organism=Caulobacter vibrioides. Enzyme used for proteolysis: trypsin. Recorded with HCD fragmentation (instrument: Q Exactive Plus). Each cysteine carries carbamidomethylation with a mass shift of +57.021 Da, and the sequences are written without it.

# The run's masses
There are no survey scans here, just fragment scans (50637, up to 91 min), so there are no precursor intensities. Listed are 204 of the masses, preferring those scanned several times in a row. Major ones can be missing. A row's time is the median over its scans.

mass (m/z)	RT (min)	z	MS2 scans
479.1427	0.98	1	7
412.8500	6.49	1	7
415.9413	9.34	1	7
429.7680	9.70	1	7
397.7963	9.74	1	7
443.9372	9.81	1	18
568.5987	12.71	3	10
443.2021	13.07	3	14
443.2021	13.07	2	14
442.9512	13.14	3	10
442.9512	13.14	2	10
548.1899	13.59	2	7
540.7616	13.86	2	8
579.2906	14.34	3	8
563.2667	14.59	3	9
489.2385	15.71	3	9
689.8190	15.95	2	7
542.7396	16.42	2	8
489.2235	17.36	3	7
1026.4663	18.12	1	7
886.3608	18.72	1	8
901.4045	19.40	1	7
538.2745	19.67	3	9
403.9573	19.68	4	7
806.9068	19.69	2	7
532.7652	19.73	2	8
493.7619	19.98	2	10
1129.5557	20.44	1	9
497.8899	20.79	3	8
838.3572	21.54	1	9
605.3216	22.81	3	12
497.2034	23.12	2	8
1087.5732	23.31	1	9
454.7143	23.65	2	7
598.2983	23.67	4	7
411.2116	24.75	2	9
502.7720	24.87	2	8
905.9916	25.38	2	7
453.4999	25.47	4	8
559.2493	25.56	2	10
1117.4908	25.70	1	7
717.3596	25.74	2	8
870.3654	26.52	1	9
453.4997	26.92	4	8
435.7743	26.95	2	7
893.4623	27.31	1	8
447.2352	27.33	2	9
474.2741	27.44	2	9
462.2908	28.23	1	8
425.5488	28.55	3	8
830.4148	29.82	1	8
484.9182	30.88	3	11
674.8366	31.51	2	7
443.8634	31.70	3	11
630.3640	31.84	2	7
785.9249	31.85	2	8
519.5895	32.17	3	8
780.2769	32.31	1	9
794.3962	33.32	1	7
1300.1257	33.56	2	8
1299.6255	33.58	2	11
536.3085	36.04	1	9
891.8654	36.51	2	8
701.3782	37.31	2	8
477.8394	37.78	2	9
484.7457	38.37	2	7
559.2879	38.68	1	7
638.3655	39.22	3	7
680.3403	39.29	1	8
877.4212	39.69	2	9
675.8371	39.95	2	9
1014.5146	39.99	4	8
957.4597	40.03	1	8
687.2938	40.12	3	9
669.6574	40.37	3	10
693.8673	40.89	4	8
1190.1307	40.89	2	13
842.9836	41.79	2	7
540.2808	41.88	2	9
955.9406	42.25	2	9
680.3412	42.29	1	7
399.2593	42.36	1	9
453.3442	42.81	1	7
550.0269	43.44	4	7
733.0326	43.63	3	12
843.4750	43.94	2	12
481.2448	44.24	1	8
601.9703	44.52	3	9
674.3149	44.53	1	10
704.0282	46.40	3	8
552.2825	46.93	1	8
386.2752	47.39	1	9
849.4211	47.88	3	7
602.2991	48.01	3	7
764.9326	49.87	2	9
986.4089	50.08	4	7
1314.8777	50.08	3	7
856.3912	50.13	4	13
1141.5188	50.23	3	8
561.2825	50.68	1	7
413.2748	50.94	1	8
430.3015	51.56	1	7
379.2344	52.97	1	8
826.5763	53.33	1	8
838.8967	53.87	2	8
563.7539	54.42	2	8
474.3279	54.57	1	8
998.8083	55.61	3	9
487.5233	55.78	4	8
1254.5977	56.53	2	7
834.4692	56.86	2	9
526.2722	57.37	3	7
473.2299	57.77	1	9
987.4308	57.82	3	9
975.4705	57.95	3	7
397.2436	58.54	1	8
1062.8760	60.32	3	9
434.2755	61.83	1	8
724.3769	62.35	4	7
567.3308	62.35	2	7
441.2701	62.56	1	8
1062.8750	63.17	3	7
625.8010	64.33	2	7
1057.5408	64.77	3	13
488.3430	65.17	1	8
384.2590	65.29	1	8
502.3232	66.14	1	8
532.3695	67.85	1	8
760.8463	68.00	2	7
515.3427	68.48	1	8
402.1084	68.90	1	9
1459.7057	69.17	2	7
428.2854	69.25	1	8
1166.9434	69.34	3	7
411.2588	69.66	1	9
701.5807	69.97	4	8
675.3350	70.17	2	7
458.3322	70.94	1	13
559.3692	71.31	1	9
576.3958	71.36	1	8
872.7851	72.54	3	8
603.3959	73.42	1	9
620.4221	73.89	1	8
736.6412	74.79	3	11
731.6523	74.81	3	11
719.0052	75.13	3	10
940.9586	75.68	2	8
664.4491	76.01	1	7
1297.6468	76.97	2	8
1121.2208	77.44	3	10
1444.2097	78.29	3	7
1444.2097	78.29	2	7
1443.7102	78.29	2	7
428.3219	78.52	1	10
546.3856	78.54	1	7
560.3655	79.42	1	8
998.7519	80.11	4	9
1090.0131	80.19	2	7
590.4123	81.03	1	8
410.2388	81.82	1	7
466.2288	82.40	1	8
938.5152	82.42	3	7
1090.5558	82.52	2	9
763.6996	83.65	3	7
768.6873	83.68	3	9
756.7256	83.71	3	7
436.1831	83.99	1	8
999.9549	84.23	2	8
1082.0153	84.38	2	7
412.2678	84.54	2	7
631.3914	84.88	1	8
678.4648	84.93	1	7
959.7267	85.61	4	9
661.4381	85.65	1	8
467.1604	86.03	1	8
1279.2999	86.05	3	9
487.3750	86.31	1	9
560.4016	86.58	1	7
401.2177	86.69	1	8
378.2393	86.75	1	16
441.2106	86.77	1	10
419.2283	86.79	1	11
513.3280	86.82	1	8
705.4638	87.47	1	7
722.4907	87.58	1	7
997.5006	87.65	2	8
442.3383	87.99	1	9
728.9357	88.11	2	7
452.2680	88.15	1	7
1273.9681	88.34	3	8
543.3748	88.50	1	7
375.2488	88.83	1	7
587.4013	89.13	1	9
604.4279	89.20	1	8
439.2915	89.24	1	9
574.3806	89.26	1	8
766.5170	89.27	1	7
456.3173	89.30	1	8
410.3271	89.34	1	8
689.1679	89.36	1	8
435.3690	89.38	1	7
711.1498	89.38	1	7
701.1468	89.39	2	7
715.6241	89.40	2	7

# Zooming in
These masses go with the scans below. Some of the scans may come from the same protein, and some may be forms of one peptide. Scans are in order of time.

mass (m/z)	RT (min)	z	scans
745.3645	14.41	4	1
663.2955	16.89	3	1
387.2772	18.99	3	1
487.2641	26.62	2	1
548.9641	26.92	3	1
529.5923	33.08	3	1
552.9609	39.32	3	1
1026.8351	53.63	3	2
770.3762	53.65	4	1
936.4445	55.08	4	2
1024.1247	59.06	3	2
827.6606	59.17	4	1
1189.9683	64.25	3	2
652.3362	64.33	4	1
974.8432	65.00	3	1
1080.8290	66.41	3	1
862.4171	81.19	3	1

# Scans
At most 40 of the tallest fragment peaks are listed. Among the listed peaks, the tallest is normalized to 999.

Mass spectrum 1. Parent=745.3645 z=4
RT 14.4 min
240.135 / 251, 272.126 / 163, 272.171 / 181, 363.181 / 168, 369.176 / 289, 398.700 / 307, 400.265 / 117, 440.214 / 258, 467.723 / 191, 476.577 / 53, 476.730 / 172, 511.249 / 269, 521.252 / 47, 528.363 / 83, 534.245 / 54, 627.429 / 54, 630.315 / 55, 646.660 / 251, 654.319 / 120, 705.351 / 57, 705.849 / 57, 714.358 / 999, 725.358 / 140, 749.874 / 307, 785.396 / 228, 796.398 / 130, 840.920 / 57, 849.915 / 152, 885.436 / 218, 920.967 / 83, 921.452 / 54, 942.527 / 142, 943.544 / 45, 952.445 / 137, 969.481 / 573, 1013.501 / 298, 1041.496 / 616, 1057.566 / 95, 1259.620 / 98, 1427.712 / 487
Plausible peptides: {"AERAPEAASSAPAAEAAPASDDGEEVKKPR": "99%"}
From: DUF4167 domain-containing protein (CCNA_00920, A0A0H3C6N5)
Fragment assignments: 240.135 (internal-APA); 272.126 (internal-EAA); 272.171 (y(2)+); 363.181 (b(7)++); 369.176 (internal-APEA); 398.700 (b(8)++); 400.265 (y(3)+); 440.214 (internal-PAAEA); 476.577 (y(13)+++); 476.730 (b(10)-H2O++); 511.249 (internal-PAAEAA); 521.252 (b(11)++); 528.363 (y(4)+); 627.429 (y(5)+); 630.315 (y(11)++); 646.660 (y(19)+++); 654.319 (b(6)+); 705.351 (y(13)-H2O++); 705.849 (y(13)-NH3++); 714.358 (y(13)++); 725.358 (b(7)+); 749.874 (y(14)++); 785.396 (y(15)++); 796.398 (b(8)+); 840.920 (y(16)-H2O++); 849.915 (y(16)++); 885.436 (y(17)++); 942.527 (y(8)+); 952.445 (b(10)-H2O+); 969.481 (y(19)++); 1013.501 (a(11)+); 1041.496 (b(11)+); 1057.566 (y(9)+); 1259.620 (y(11)+); 1427.712 (y(13)+)

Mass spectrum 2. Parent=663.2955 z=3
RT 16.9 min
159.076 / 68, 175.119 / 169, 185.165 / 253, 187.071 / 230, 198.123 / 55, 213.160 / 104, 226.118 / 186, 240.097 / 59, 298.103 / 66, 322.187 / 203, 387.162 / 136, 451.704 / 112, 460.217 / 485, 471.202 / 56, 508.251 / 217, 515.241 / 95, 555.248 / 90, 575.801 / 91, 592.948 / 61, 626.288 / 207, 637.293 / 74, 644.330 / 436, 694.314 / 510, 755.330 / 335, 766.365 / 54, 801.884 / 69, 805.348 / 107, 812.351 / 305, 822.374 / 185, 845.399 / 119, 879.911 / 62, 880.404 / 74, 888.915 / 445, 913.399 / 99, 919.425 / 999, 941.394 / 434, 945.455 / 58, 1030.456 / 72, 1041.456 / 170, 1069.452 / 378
Plausible peptides: {"DDRPAAEGEQPQGEGEFR": "99%"}
From: DUF4167 domain-containing protein (CCNA_00920, A0A0H3C6N5)
Fragment assignments: 159.076 (internal-EG-CO); 175.119 (y(1)+); 187.071 (internal-EG); 226.118 (y(3)++); 322.187 (y(2)+); 387.162 (b(3)+); 451.704 (y(8)-NH3++); 460.217 (y(8)++); 471.202 (b(9)++); 508.251 (y(4)+); 515.241 (y(9)-H2O++); 555.248 (b(5)+); 626.288 (b(6)+); 637.293 (y(5)+); 694.314 (y(6)+); 755.330 (b(7)+); 805.348 (y(7)-NH3+); 812.351 (b(8)+); 822.374 (y(7)+); 913.399 (a(9)+); 919.425 (y(8)+); 941.394 (b(9)+); 1030.456 (y(9)-NH3+); 1041.456 (a(10)+); 1069.452 (b(10)+)

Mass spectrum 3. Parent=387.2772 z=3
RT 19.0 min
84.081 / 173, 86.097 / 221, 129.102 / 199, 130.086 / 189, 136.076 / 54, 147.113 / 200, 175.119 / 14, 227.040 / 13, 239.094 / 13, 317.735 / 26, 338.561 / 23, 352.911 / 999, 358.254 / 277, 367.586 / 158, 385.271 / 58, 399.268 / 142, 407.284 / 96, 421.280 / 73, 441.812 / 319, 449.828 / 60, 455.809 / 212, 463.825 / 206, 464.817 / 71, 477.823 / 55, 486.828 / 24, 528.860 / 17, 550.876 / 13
Plausible peptides: no reliable match

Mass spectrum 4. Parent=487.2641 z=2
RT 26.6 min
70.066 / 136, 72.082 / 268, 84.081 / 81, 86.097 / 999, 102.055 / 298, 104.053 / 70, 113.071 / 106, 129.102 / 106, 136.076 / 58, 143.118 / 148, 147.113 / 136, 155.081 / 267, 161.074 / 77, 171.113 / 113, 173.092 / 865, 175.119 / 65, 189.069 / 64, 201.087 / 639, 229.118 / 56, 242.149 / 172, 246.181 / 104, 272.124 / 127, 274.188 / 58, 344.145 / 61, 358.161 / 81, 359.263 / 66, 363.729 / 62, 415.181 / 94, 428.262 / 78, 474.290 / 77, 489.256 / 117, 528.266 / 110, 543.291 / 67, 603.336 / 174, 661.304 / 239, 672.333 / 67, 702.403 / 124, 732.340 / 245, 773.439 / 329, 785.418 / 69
Plausible peptides: {"AEAVEDLVK": "99%"}
From: Conserved hypothetical secreted protein (CCNA_03780, A0A0H3CD68)
Fragment assignments: 72.082 (V immonium); 84.081 (K-NH3 immonium); 86.097 (L/I immonium); 102.055 (E immonium); 129.102 (y(1)-H2O+); 143.118 (internal-AV-CO); 147.113 (y(1)+); 171.113 (internal-AV); 173.092 (a(2)+); 201.087 (b(2)+); 229.118 (internal-VE); 246.181 (y(2)+); 272.124 (b(3)+); 344.145 (internal-VED); 358.161 (internal-EDL); 359.263 (y(3)+); 415.181 (internal-AVED); 474.290 (y(4)+); 603.336 (y(5)+); 702.403 (y(6)+); 773.439 (y(7)+)
Another precursor seems to contribute: GMLEDVGPR/2 at m/z 487.24, with 175.119 (y(1)+); 189.069 (b(2)+); 428.262 (y(4)+); 543.291 (y(5)+); 672.333 (y(6)+); 785.418 (y(7)+)

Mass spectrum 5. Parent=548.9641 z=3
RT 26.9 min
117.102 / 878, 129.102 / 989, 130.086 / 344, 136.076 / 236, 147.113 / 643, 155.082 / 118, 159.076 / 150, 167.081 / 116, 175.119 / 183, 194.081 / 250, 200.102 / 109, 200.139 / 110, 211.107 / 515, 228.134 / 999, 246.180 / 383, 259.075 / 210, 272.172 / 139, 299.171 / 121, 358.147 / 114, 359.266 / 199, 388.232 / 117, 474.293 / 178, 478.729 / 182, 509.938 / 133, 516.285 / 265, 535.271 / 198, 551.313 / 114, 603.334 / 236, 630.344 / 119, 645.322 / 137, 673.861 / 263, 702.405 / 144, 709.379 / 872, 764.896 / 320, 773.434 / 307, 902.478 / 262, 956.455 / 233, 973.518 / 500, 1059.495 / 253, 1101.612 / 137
Relative to scan 4, this peptide measures about 671.36 Da heavier. Recurring here: that scan's y(1)+, y(2)+, y(3)+, y(4)+, y(5)+, y(6)+ and y(7)+.
Plausible peptides: {"VQASGTKAEAVEDLVK": "99%"}
From: Conserved hypothetical secreted protein (CCNA_03780, A0A0H3CD68)
Fragment assignments: 129.102 (y(1)-H2O+); 130.086 (y(1)-NH3+); 147.113 (y(1)+); 159.076 (internal-AS); 200.102 (internal-QA); 200.139 (a(2)+); 211.107 (b(2)-NH3+); 228.134 (b(2)+); 246.180 (y(2)+); 299.171 (b(3)+); 359.266 (y(3)+); 474.293 (y(4)+); 551.313 (y(10)++); 603.334 (y(5)+); 630.344 (y(12)++); 673.861 (y(13)++); 702.405 (y(6)+); 709.379 (y(14)++); 764.896 (y(15)-NH3++); 773.434 (y(7)+); 902.478 (y(8)+); 973.518 (y(9)+); 1101.612 (y(10)+)

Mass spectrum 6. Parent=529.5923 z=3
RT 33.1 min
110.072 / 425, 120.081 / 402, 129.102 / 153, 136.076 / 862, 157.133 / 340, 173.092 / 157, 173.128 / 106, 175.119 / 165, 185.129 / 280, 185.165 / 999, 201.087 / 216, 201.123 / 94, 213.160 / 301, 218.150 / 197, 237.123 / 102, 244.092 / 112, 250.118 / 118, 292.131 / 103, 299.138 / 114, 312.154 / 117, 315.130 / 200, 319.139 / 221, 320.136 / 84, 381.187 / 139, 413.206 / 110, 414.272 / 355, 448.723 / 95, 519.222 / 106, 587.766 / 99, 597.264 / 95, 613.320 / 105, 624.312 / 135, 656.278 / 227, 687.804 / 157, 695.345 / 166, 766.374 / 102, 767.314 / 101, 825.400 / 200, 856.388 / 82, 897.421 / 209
Plausible peptides: {"VLAENYLQHAEHY": "99%"}
From: DUF4167 domain-containing protein (CCNA_00920, A0A0H3C6N5)
Fragment assignments: 110.072 (H immonium); 136.076 (Y immonium); 157.133 (internal-LA-CO); 173.092 (internal-AE-CO); 185.129 (internal-LA); 185.165 (a(2)+); 201.087 (internal-AE); 213.160 (b(2)+); 244.092 (internal-EN); 315.130 (internal-AEN); 319.139 (y(2)+); 519.222 (y(4)+); 587.766 (y(9)++); 656.278 (y(5)+); 687.804 (y(11)++); 767.314 (y(6)-NH3+); 897.421 (y(7)+)

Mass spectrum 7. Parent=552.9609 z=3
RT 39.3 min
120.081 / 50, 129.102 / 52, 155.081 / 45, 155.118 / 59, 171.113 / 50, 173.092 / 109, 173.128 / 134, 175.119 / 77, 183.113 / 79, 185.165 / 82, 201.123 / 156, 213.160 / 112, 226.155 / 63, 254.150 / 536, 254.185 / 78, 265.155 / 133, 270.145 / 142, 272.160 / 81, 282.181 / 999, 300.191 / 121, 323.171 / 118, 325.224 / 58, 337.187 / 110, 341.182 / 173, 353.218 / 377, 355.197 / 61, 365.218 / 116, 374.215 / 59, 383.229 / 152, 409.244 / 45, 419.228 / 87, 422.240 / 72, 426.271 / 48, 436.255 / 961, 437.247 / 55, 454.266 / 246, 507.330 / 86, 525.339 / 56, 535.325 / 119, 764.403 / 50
Plausible peptides: {"ARLNPPDMQFIGAAR": "60%", "other": "40%"}
From: Conserved hypothetical secreted protein (CCNA_03780, A0A0H3CD68), if the peptide is right
Fragment assignments: 120.081 (F immonium); 175.119 (y(1)+); 374.215 (y(4)+); 764.403 (b(7)+)

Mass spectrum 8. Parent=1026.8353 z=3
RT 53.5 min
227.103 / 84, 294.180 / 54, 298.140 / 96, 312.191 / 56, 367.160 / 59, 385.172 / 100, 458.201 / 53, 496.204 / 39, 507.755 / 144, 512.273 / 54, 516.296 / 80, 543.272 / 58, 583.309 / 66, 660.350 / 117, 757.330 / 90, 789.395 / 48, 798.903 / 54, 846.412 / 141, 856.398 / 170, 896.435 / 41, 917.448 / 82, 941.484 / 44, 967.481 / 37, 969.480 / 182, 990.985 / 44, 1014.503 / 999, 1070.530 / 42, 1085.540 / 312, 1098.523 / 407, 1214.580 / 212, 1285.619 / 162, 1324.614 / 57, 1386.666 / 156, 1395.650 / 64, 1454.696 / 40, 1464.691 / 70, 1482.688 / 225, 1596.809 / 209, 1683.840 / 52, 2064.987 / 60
Plausible peptides: {"GERDPMAVIEPEASPLTAEAPAGEGSPMLR": "99%"}
From: DUF4167 domain-containing protein (CCNA_00920, A0A0H3C6N5)
Fragment assignments: 227.103 (internal-EP); 294.180 (internal-PLT-H2O); 298.140 (internal-PEA); 312.191 (internal-PLT); 385.172 (internal-PEAS); 458.201 (b(4)+); 507.755 (y(10)++); 512.273 (internal-PLTAE); 516.296 (y(4)+); 543.272 (y(11)++); 583.309 (internal-PLTAEA); 660.350 (y(6)+); 757.330 (b(7)+); 789.395 (y(7)+); 798.903 (y(16)++); 846.412 (y(8)+); 856.398 (b(8)+); 917.448 (y(9)+); 941.484 (a(9)+); 969.480 (b(9)+); 990.985 (y(20)++); 1014.503 (y(10)+); 1070.530 (a(10)+); 1085.540 (y(11)+); 1098.523 (b(10)+); 1214.580 (y(12)+); 1285.619 (y(13)+); 1324.614 (b(12)+); 1386.666 (y(14)+); 1395.650 (b(13)+); 1454.696 (a(14)+); 1464.691 (b(14)-H2O+); 1482.688 (b(14)+); 1596.809 (y(16)+); 1683.840 (y(17)+); 2064.987 (b(20)+)

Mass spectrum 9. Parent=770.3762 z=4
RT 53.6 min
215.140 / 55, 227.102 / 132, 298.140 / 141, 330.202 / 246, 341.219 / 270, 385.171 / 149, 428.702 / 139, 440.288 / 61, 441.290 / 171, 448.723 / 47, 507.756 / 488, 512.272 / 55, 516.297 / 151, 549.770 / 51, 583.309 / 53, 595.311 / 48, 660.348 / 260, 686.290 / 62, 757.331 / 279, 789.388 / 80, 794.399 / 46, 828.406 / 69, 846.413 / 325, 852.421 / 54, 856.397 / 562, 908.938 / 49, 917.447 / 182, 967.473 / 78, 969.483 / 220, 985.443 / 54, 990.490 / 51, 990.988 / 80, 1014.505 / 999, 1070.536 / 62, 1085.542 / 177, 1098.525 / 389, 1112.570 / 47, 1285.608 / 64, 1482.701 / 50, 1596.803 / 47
The same neutral mass as scan 8, in a different charge state and at about the same time. Shared peaks include scan 8's y(8)+, y(9)+, y(10)+, y(10)++, y(11)+, y(13)+, y(16)+ and y(20)++.
Plausible peptides: {"GERDPMAVIEPEASPLTAEAPAGEGSPMLR": "90%"}
From: DUF4167 domain-containing protein (CCNA_00920, A0A0H3C6N5)
Fragment assignments: 215.140 (internal-LT); 227.102 (internal-EP); 298.140 (internal-PEA); 385.171 (internal-PEAS); 428.702 (b(8)++); 507.756 (y(10)++); 512.272 (internal-PLTAE); 516.297 (y(4)+); 549.770 (b(10)++); 583.309 (internal-PLTAEA); 595.311 (internal-PEASPL); 660.348 (y(6)+); 686.290 (b(6)+); 757.331 (b(7)+); 789.388 (y(7)+); 828.406 (y(8)-H2O+); 846.413 (y(8)+); 856.397 (b(8)+); 917.447 (y(9)+); 969.483 (b(9)+); 990.988 (y(20)++); 1014.505 (y(10)+); 1070.536 (a(10)+); 1085.542 (y(11)+); 1098.525 (b(10)+); 1285.608 (y(13)+); 1482.701 (b(14)+); 1596.803 (y(16)+)

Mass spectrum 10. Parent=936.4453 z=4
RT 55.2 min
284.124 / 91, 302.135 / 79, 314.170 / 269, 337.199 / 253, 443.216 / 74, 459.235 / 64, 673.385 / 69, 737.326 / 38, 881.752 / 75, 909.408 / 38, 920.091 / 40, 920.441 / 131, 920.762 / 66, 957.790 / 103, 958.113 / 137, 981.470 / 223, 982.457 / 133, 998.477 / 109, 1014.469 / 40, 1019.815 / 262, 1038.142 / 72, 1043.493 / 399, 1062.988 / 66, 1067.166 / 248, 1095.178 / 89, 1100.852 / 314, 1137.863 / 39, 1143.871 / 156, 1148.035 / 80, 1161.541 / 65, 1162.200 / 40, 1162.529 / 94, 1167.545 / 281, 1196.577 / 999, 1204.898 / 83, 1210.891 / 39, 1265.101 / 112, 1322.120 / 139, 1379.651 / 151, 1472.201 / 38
Plausible peptides: {"LEAETAADAIDNHPGLEGATYSILEEDEDRGVWR": "99%"}
From: Ribosomal protein L11 methyltransferase (prmA, Q9A838)
Fragment assignments: 284.124 (internal-AET-H2O); 302.135 (internal-AET); 314.170 (b(3)+); 337.199 (y(5)++); 443.216 (b(4)+); 459.235 (y(7)++); 673.385 (y(5)+); 881.752 (y(23)+++); 920.091 (y(24)+++); 957.790 (y(25)+++); 981.470 (y(26)+++); 998.477 (y(17)++); 1014.469 (y(8)-H2O+); 1019.815 (y(27)+++); 1043.493 (y(28)+++); 1062.988 (y(18)++); 1067.166 (y(29)+++); 1095.178 (b(31)+++); 1100.852 (y(30)+++); 1143.871 (y(31)+++); 1148.035 (y(20)++); 1161.541 (y(9)+); 1167.545 (y(32)+++); 1196.577 (y(21)++); 1265.101 (y(22)++); 1322.120 (y(23)++); 1379.651 (y(24)++)

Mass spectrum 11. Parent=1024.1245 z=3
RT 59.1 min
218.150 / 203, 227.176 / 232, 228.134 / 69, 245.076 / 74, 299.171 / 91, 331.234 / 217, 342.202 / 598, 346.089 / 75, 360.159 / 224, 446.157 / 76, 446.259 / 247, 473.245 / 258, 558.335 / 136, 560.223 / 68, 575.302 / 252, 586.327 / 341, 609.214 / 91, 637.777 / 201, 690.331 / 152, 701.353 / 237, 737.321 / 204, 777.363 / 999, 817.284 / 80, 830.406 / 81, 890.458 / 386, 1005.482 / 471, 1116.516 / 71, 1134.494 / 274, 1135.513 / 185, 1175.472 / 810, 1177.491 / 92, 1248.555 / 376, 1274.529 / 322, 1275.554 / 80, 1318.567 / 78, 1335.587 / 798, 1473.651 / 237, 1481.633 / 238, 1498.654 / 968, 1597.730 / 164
Plausible peptides: {"LLDMLDEDDDVQAVYSNEDISDEDLAK": "99%"}
From: Probable transcriptional regulatory protein CCNA_03352 (CCNA_03352, B8H462)
Fragment assignments: 218.150 (y(2)+); 227.176 (b(2)+); 228.134 (internal-VQ); 245.076 (internal-DE); 299.171 (internal-VQA); 331.234 (y(3)+); 342.202 (b(3)+); 346.089 (internal-DDD); 360.159 (internal-LDM); 446.259 (y(4)+); 473.245 (b(4)+); 558.335 (a(5)+); 575.302 (y(5)+); 586.327 (b(5)+); 690.331 (y(6)+); 701.353 (b(6)+); 777.363 (y(7)+); 830.406 (b(7)+); 890.458 (y(8)+); 1005.482 (y(9)+); 1116.516 (y(10)-H2O+); 1175.472 (b(10)+); 1248.555 (y(11)+); 1274.529 (b(11)+); 1318.567 (y(12)-NH3+); 1335.587 (y(12)+); 1473.651 (b(13)+); 1481.633 (y(13)-NH3+); 1498.654 (y(13)+); 1597.730 (y(14)+)

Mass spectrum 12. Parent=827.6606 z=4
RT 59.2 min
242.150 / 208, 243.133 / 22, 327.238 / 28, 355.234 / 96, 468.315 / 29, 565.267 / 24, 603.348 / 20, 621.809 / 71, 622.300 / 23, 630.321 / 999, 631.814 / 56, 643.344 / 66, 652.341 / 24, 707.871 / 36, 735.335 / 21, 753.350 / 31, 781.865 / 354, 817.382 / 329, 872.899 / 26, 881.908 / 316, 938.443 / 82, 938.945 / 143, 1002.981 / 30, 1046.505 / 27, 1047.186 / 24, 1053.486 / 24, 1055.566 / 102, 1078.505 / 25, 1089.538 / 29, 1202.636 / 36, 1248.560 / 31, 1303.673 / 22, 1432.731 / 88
Plausible peptides: {"AVALLTDKGADFTEIEAGMDPALRQEMMQR": "99%"}
From: Glutaredoxin (CCNA_00872, A0A0H3C4T7)
Fragment assignments: 242.150 (b(3)+); 243.133 (internal-EI); 327.238 (a(4)+); 355.234 (b(4)+); 468.315 (b(5)+); 565.267 (y(4)+); 621.809 (y(10)-NH3++); 630.321 (y(10)++); 643.344 (b(13)-H2O++); 652.341 (b(13)++); 707.871 (b(14)-H2O++); 753.350 (y(12)++); 781.865 (y(13)++); 817.382 (y(14)++); 872.899 (y(15)-H2O++); 881.908 (y(15)++); 938.443 (y(16)++); 938.945 (y(16)++ isotope); 1002.981 (y(17)++); 1046.505 (y(28)+++); 1053.486 (y(18)++); 1055.566 (b(11)+); 1202.636 (b(12)+); 1248.560 (y(22)++); 1303.673 (b(13)+); 1432.731 (b(14)+)

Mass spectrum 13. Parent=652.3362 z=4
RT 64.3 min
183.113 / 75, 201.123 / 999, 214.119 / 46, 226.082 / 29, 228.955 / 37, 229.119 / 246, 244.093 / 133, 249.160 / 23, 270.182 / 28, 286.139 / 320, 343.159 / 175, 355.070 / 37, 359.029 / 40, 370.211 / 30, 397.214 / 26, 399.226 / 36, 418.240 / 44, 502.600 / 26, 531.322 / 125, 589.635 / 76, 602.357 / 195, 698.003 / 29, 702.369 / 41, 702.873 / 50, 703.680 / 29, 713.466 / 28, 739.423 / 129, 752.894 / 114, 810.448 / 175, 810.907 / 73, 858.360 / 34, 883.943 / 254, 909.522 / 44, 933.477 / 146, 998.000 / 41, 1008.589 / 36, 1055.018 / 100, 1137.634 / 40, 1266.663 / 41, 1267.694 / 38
Plausible peptides: {"DIGLVNEVFDTHEEVVAHALATAR": "99%"}
From: Delta 3,5-delta2,4-dienoyl-CoA isomerase (CCNA_00358, A0A0H3C541)
Fragment assignments: 201.123 (a(2)+); 214.119 (internal-VN); 226.082 (internal-NE-H2O); 229.119 (b(2)+); 244.093 (internal-NE); 270.182 (internal-GLV); 286.139 (b(3)+); 343.159 (internal-VNE); 370.211 (y(7)++); 397.214 (y(8)-NH3++); 399.226 (b(4)+); 418.240 (y(4)+); 531.322 (y(5)+); 589.635 (y(16)+++); 602.357 (y(6)+); 702.369 (y(13)++); 702.873 (y(13)++ isotope); 703.680 (y(19)+++); 739.423 (y(7)+); 752.894 (y(14)++); 810.448 (y(8)+); 883.943 (y(16)++); 909.522 (y(9)+); 933.477 (y(17)++); 998.000 (y(18)++); 1008.589 (y(10)+); 1055.018 (y(19)++); 1137.634 (y(11)+); 1266.663 (y(12)+)

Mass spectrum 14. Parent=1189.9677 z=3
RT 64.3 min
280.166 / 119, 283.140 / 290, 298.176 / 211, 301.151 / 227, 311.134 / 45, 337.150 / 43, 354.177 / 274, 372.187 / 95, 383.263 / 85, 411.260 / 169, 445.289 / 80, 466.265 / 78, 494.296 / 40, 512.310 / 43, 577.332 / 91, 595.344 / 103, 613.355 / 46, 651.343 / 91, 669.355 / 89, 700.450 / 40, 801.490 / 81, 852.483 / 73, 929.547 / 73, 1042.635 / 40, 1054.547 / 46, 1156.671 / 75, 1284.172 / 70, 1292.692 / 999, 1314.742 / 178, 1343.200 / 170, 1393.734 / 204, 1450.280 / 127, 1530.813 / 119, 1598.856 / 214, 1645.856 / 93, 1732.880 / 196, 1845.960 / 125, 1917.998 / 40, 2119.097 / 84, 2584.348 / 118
Plausible peptides: no peptide assigned

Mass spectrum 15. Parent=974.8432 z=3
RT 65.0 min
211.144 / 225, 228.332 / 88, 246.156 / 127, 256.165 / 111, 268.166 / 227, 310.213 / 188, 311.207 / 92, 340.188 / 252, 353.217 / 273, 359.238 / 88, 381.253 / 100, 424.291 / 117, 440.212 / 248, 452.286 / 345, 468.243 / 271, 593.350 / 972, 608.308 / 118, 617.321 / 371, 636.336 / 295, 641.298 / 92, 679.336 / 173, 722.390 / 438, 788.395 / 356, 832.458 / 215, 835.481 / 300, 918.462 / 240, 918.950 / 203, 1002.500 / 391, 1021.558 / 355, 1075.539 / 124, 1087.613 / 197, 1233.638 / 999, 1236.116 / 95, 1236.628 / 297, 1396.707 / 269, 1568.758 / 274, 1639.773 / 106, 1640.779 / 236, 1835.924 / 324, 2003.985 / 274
Plausible peptides: {"LAAPVPIEGAPAPVAGDYPDWLEPHLAR": "99%"}
From: tRNA/rRNA methyltransferase (CCNA_01691, A0A0H3C8K3)
Fragment assignments: 211.144 (internal-PI); 246.156 (y(2)+); 256.165 (b(3)+); 268.166 (internal-APV); 310.213 (internal-VPI); 340.188 (internal-PIE); 353.217 (b(4)+); 359.238 (y(3)+); 424.291 (a(5)+); 440.212 (internal-PVAGD); 452.286 (b(5)+); 468.243 (internal-PIEGA); 593.350 (y(5)+); 608.308 (y(10)-H2O++); 617.321 (y(10)++); 722.390 (y(6)+); 835.481 (y(7)+); 918.462 (y(16)++); 1002.500 (y(18)++); 1021.558 (y(8)+); 1087.613 (b(12)+); 1233.638 (y(10)+); 1236.116 (y(23)++); 1396.707 (y(11)+); 1568.758 (y(13)+); 1639.773 (y(14)+); 1835.924 (y(16)+); 2003.985 (y(18)+)

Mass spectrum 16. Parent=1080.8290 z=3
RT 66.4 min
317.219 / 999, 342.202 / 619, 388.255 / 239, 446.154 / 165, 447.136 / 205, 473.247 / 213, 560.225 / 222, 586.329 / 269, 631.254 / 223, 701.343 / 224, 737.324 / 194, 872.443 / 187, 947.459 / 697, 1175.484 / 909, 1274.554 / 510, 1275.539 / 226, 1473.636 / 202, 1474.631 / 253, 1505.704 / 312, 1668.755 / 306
Against scan 11, the neutral mass is about 170.11 Da heavier. The peaks in common include that scan's b(3)+, b(4)+, b(5)+, b(6)+, b(10)+, b(11)+ and b(13)+. Moved by the same mass: scan 11's y(2)+ to 388.255 (y(4)+ here), y(7)+ to 947.459 (y(9)+ here), y(12)+ to 1505.704 (y(14)+ here), y(13)+ to 1668.755 (y(15)+ here).
Plausible peptides: {"LLDMLDEDDDVQAVYSNEDISDEDLAKLG": "90%"}
From: Probable transcriptional regulatory protein CCNA_03352 (CCNA_03352, B8H462)
Fragment assignments: 317.219 (y(3)+); 342.202 (b(3)+); 388.255 (y(4)+); 446.154 (internal-SNED); 447.136 (internal-SDED); 473.247 (b(4)+); 586.329 (b(5)+); 701.343 (b(6)+); 947.459 (y(9)+); 1175.484 (b(10)+); 1274.554 (b(11)+); 1473.636 (b(13)+); 1474.631 (b(13)+ isotope); 1505.704 (y(14)+); 1668.755 (y(15)+)

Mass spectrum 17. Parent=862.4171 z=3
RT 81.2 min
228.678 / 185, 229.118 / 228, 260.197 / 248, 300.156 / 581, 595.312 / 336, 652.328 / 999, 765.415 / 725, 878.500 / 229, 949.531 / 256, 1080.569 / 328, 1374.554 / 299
Plausible peptides: {"IDAFPTTDEEDASLMALLGGYDLK": "90%"}
From: Ribosomal protein L11 methyltransferase (prmA, Q9A838)
Fragment assignments: 229.118 (b(2)+); 260.197 (y(2)+); 300.156 (b(3)+); 595.312 (y(5)+); 652.328 (y(6)+); 765.415 (y(7)+); 878.500 (y(8)+); 949.531 (y(9)+); 1080.569 (y(10)+); 1374.554 (b(13)-H2O+)

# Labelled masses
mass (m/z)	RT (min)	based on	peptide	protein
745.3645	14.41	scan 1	AERAPEAASSAPAAEAAPASDDGEEVKKPR	DUF4167 domain-containing protein (A0A0H3C6N5)
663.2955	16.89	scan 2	DDRPAAEGEQPQGEGEFR	DUF4167 domain-containing protein (A0A0H3C6N5)
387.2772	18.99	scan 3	unassigned	-
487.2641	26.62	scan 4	AEAVEDLVK	Conserved hypothetical secreted protein (A0A0H3CD68)
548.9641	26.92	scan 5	VQASGTKAEAVEDLVK	Conserved hypothetical secreted protein (A0A0H3CD68)
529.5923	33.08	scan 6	VLAENYLQHAEHY	DUF4167 domain-containing protein (A0A0H3C6N5)
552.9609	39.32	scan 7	ARLNPPDMQFIGAAR (uncertain)	Conserved hypothetical secreted protein (A0A0H3CD68), if the peptide is right
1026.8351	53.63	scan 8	GERDPMAVIEPEASPLTAEAPAGEGSPMLR	DUF4167 domain-containing protein (A0A0H3C6N5)
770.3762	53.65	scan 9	GERDPMAVIEPEASPLTAEAPAGEGSPMLR	DUF4167 domain-containing protein (A0A0H3C6N5)
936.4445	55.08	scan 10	LEAETAADAIDNHPGLEGATYSILEEDEDRGVWR	prmA
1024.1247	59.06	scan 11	LLDMLDEDDDVQAVYSNEDISDEDLAK	CCNA_03352
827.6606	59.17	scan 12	AVALLTDKGADFTEIEAGMDPALRQEMMQR	Glutaredoxin (A0A0H3C4T7)
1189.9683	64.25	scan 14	unassigned	-
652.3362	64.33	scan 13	DIGLVNEVFDTHEEVVAHALATAR	Delta 3,5-delta2,4-dienoyl-CoA isomerase (A0A0H3C541)
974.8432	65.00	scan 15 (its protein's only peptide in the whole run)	LAAPVPIEGAPAPVAGDYPDWLEPHLAR	tRNA/rRNA methyltransferase (A0A0H3C8K3) (rests on one peptide)
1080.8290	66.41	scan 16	LLDMLDEDDDVQAVYSNEDISDEDLAKLG	CCNA_03352
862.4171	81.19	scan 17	IDAFPTTDEEDASLMALLGGYDLK	prmA

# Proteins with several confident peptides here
- Scans 1, 2, 6, 8 and 9: 4 peptides of DUF4167 domain-containing protein (CCNA_00920, A0A0H3C6N5). These scans cover residues 67-79, 235-252, 272-301 and 318-347 of its 370 residues.
- Scans 4 and 5: 2 peptides of Conserved hypothetical secreted protein (CCNA_03780, A0A0H3CD68). These scans cover residues 113-128 of its 244 residues. Scan 7 may belong here too.
- Scans 10 and 17: 2 peptides of Ribosomal protein L11 methyltransferase (prmA, Q9A838). These scans cover residues 16-73 of its 288 residues.
- Scans 11 and 16: 2 peptides of Probable transcriptional regulatory protein CCNA_03352 (CCNA_03352, B8H462). These scans cover residues 223-251 of its 251 residues.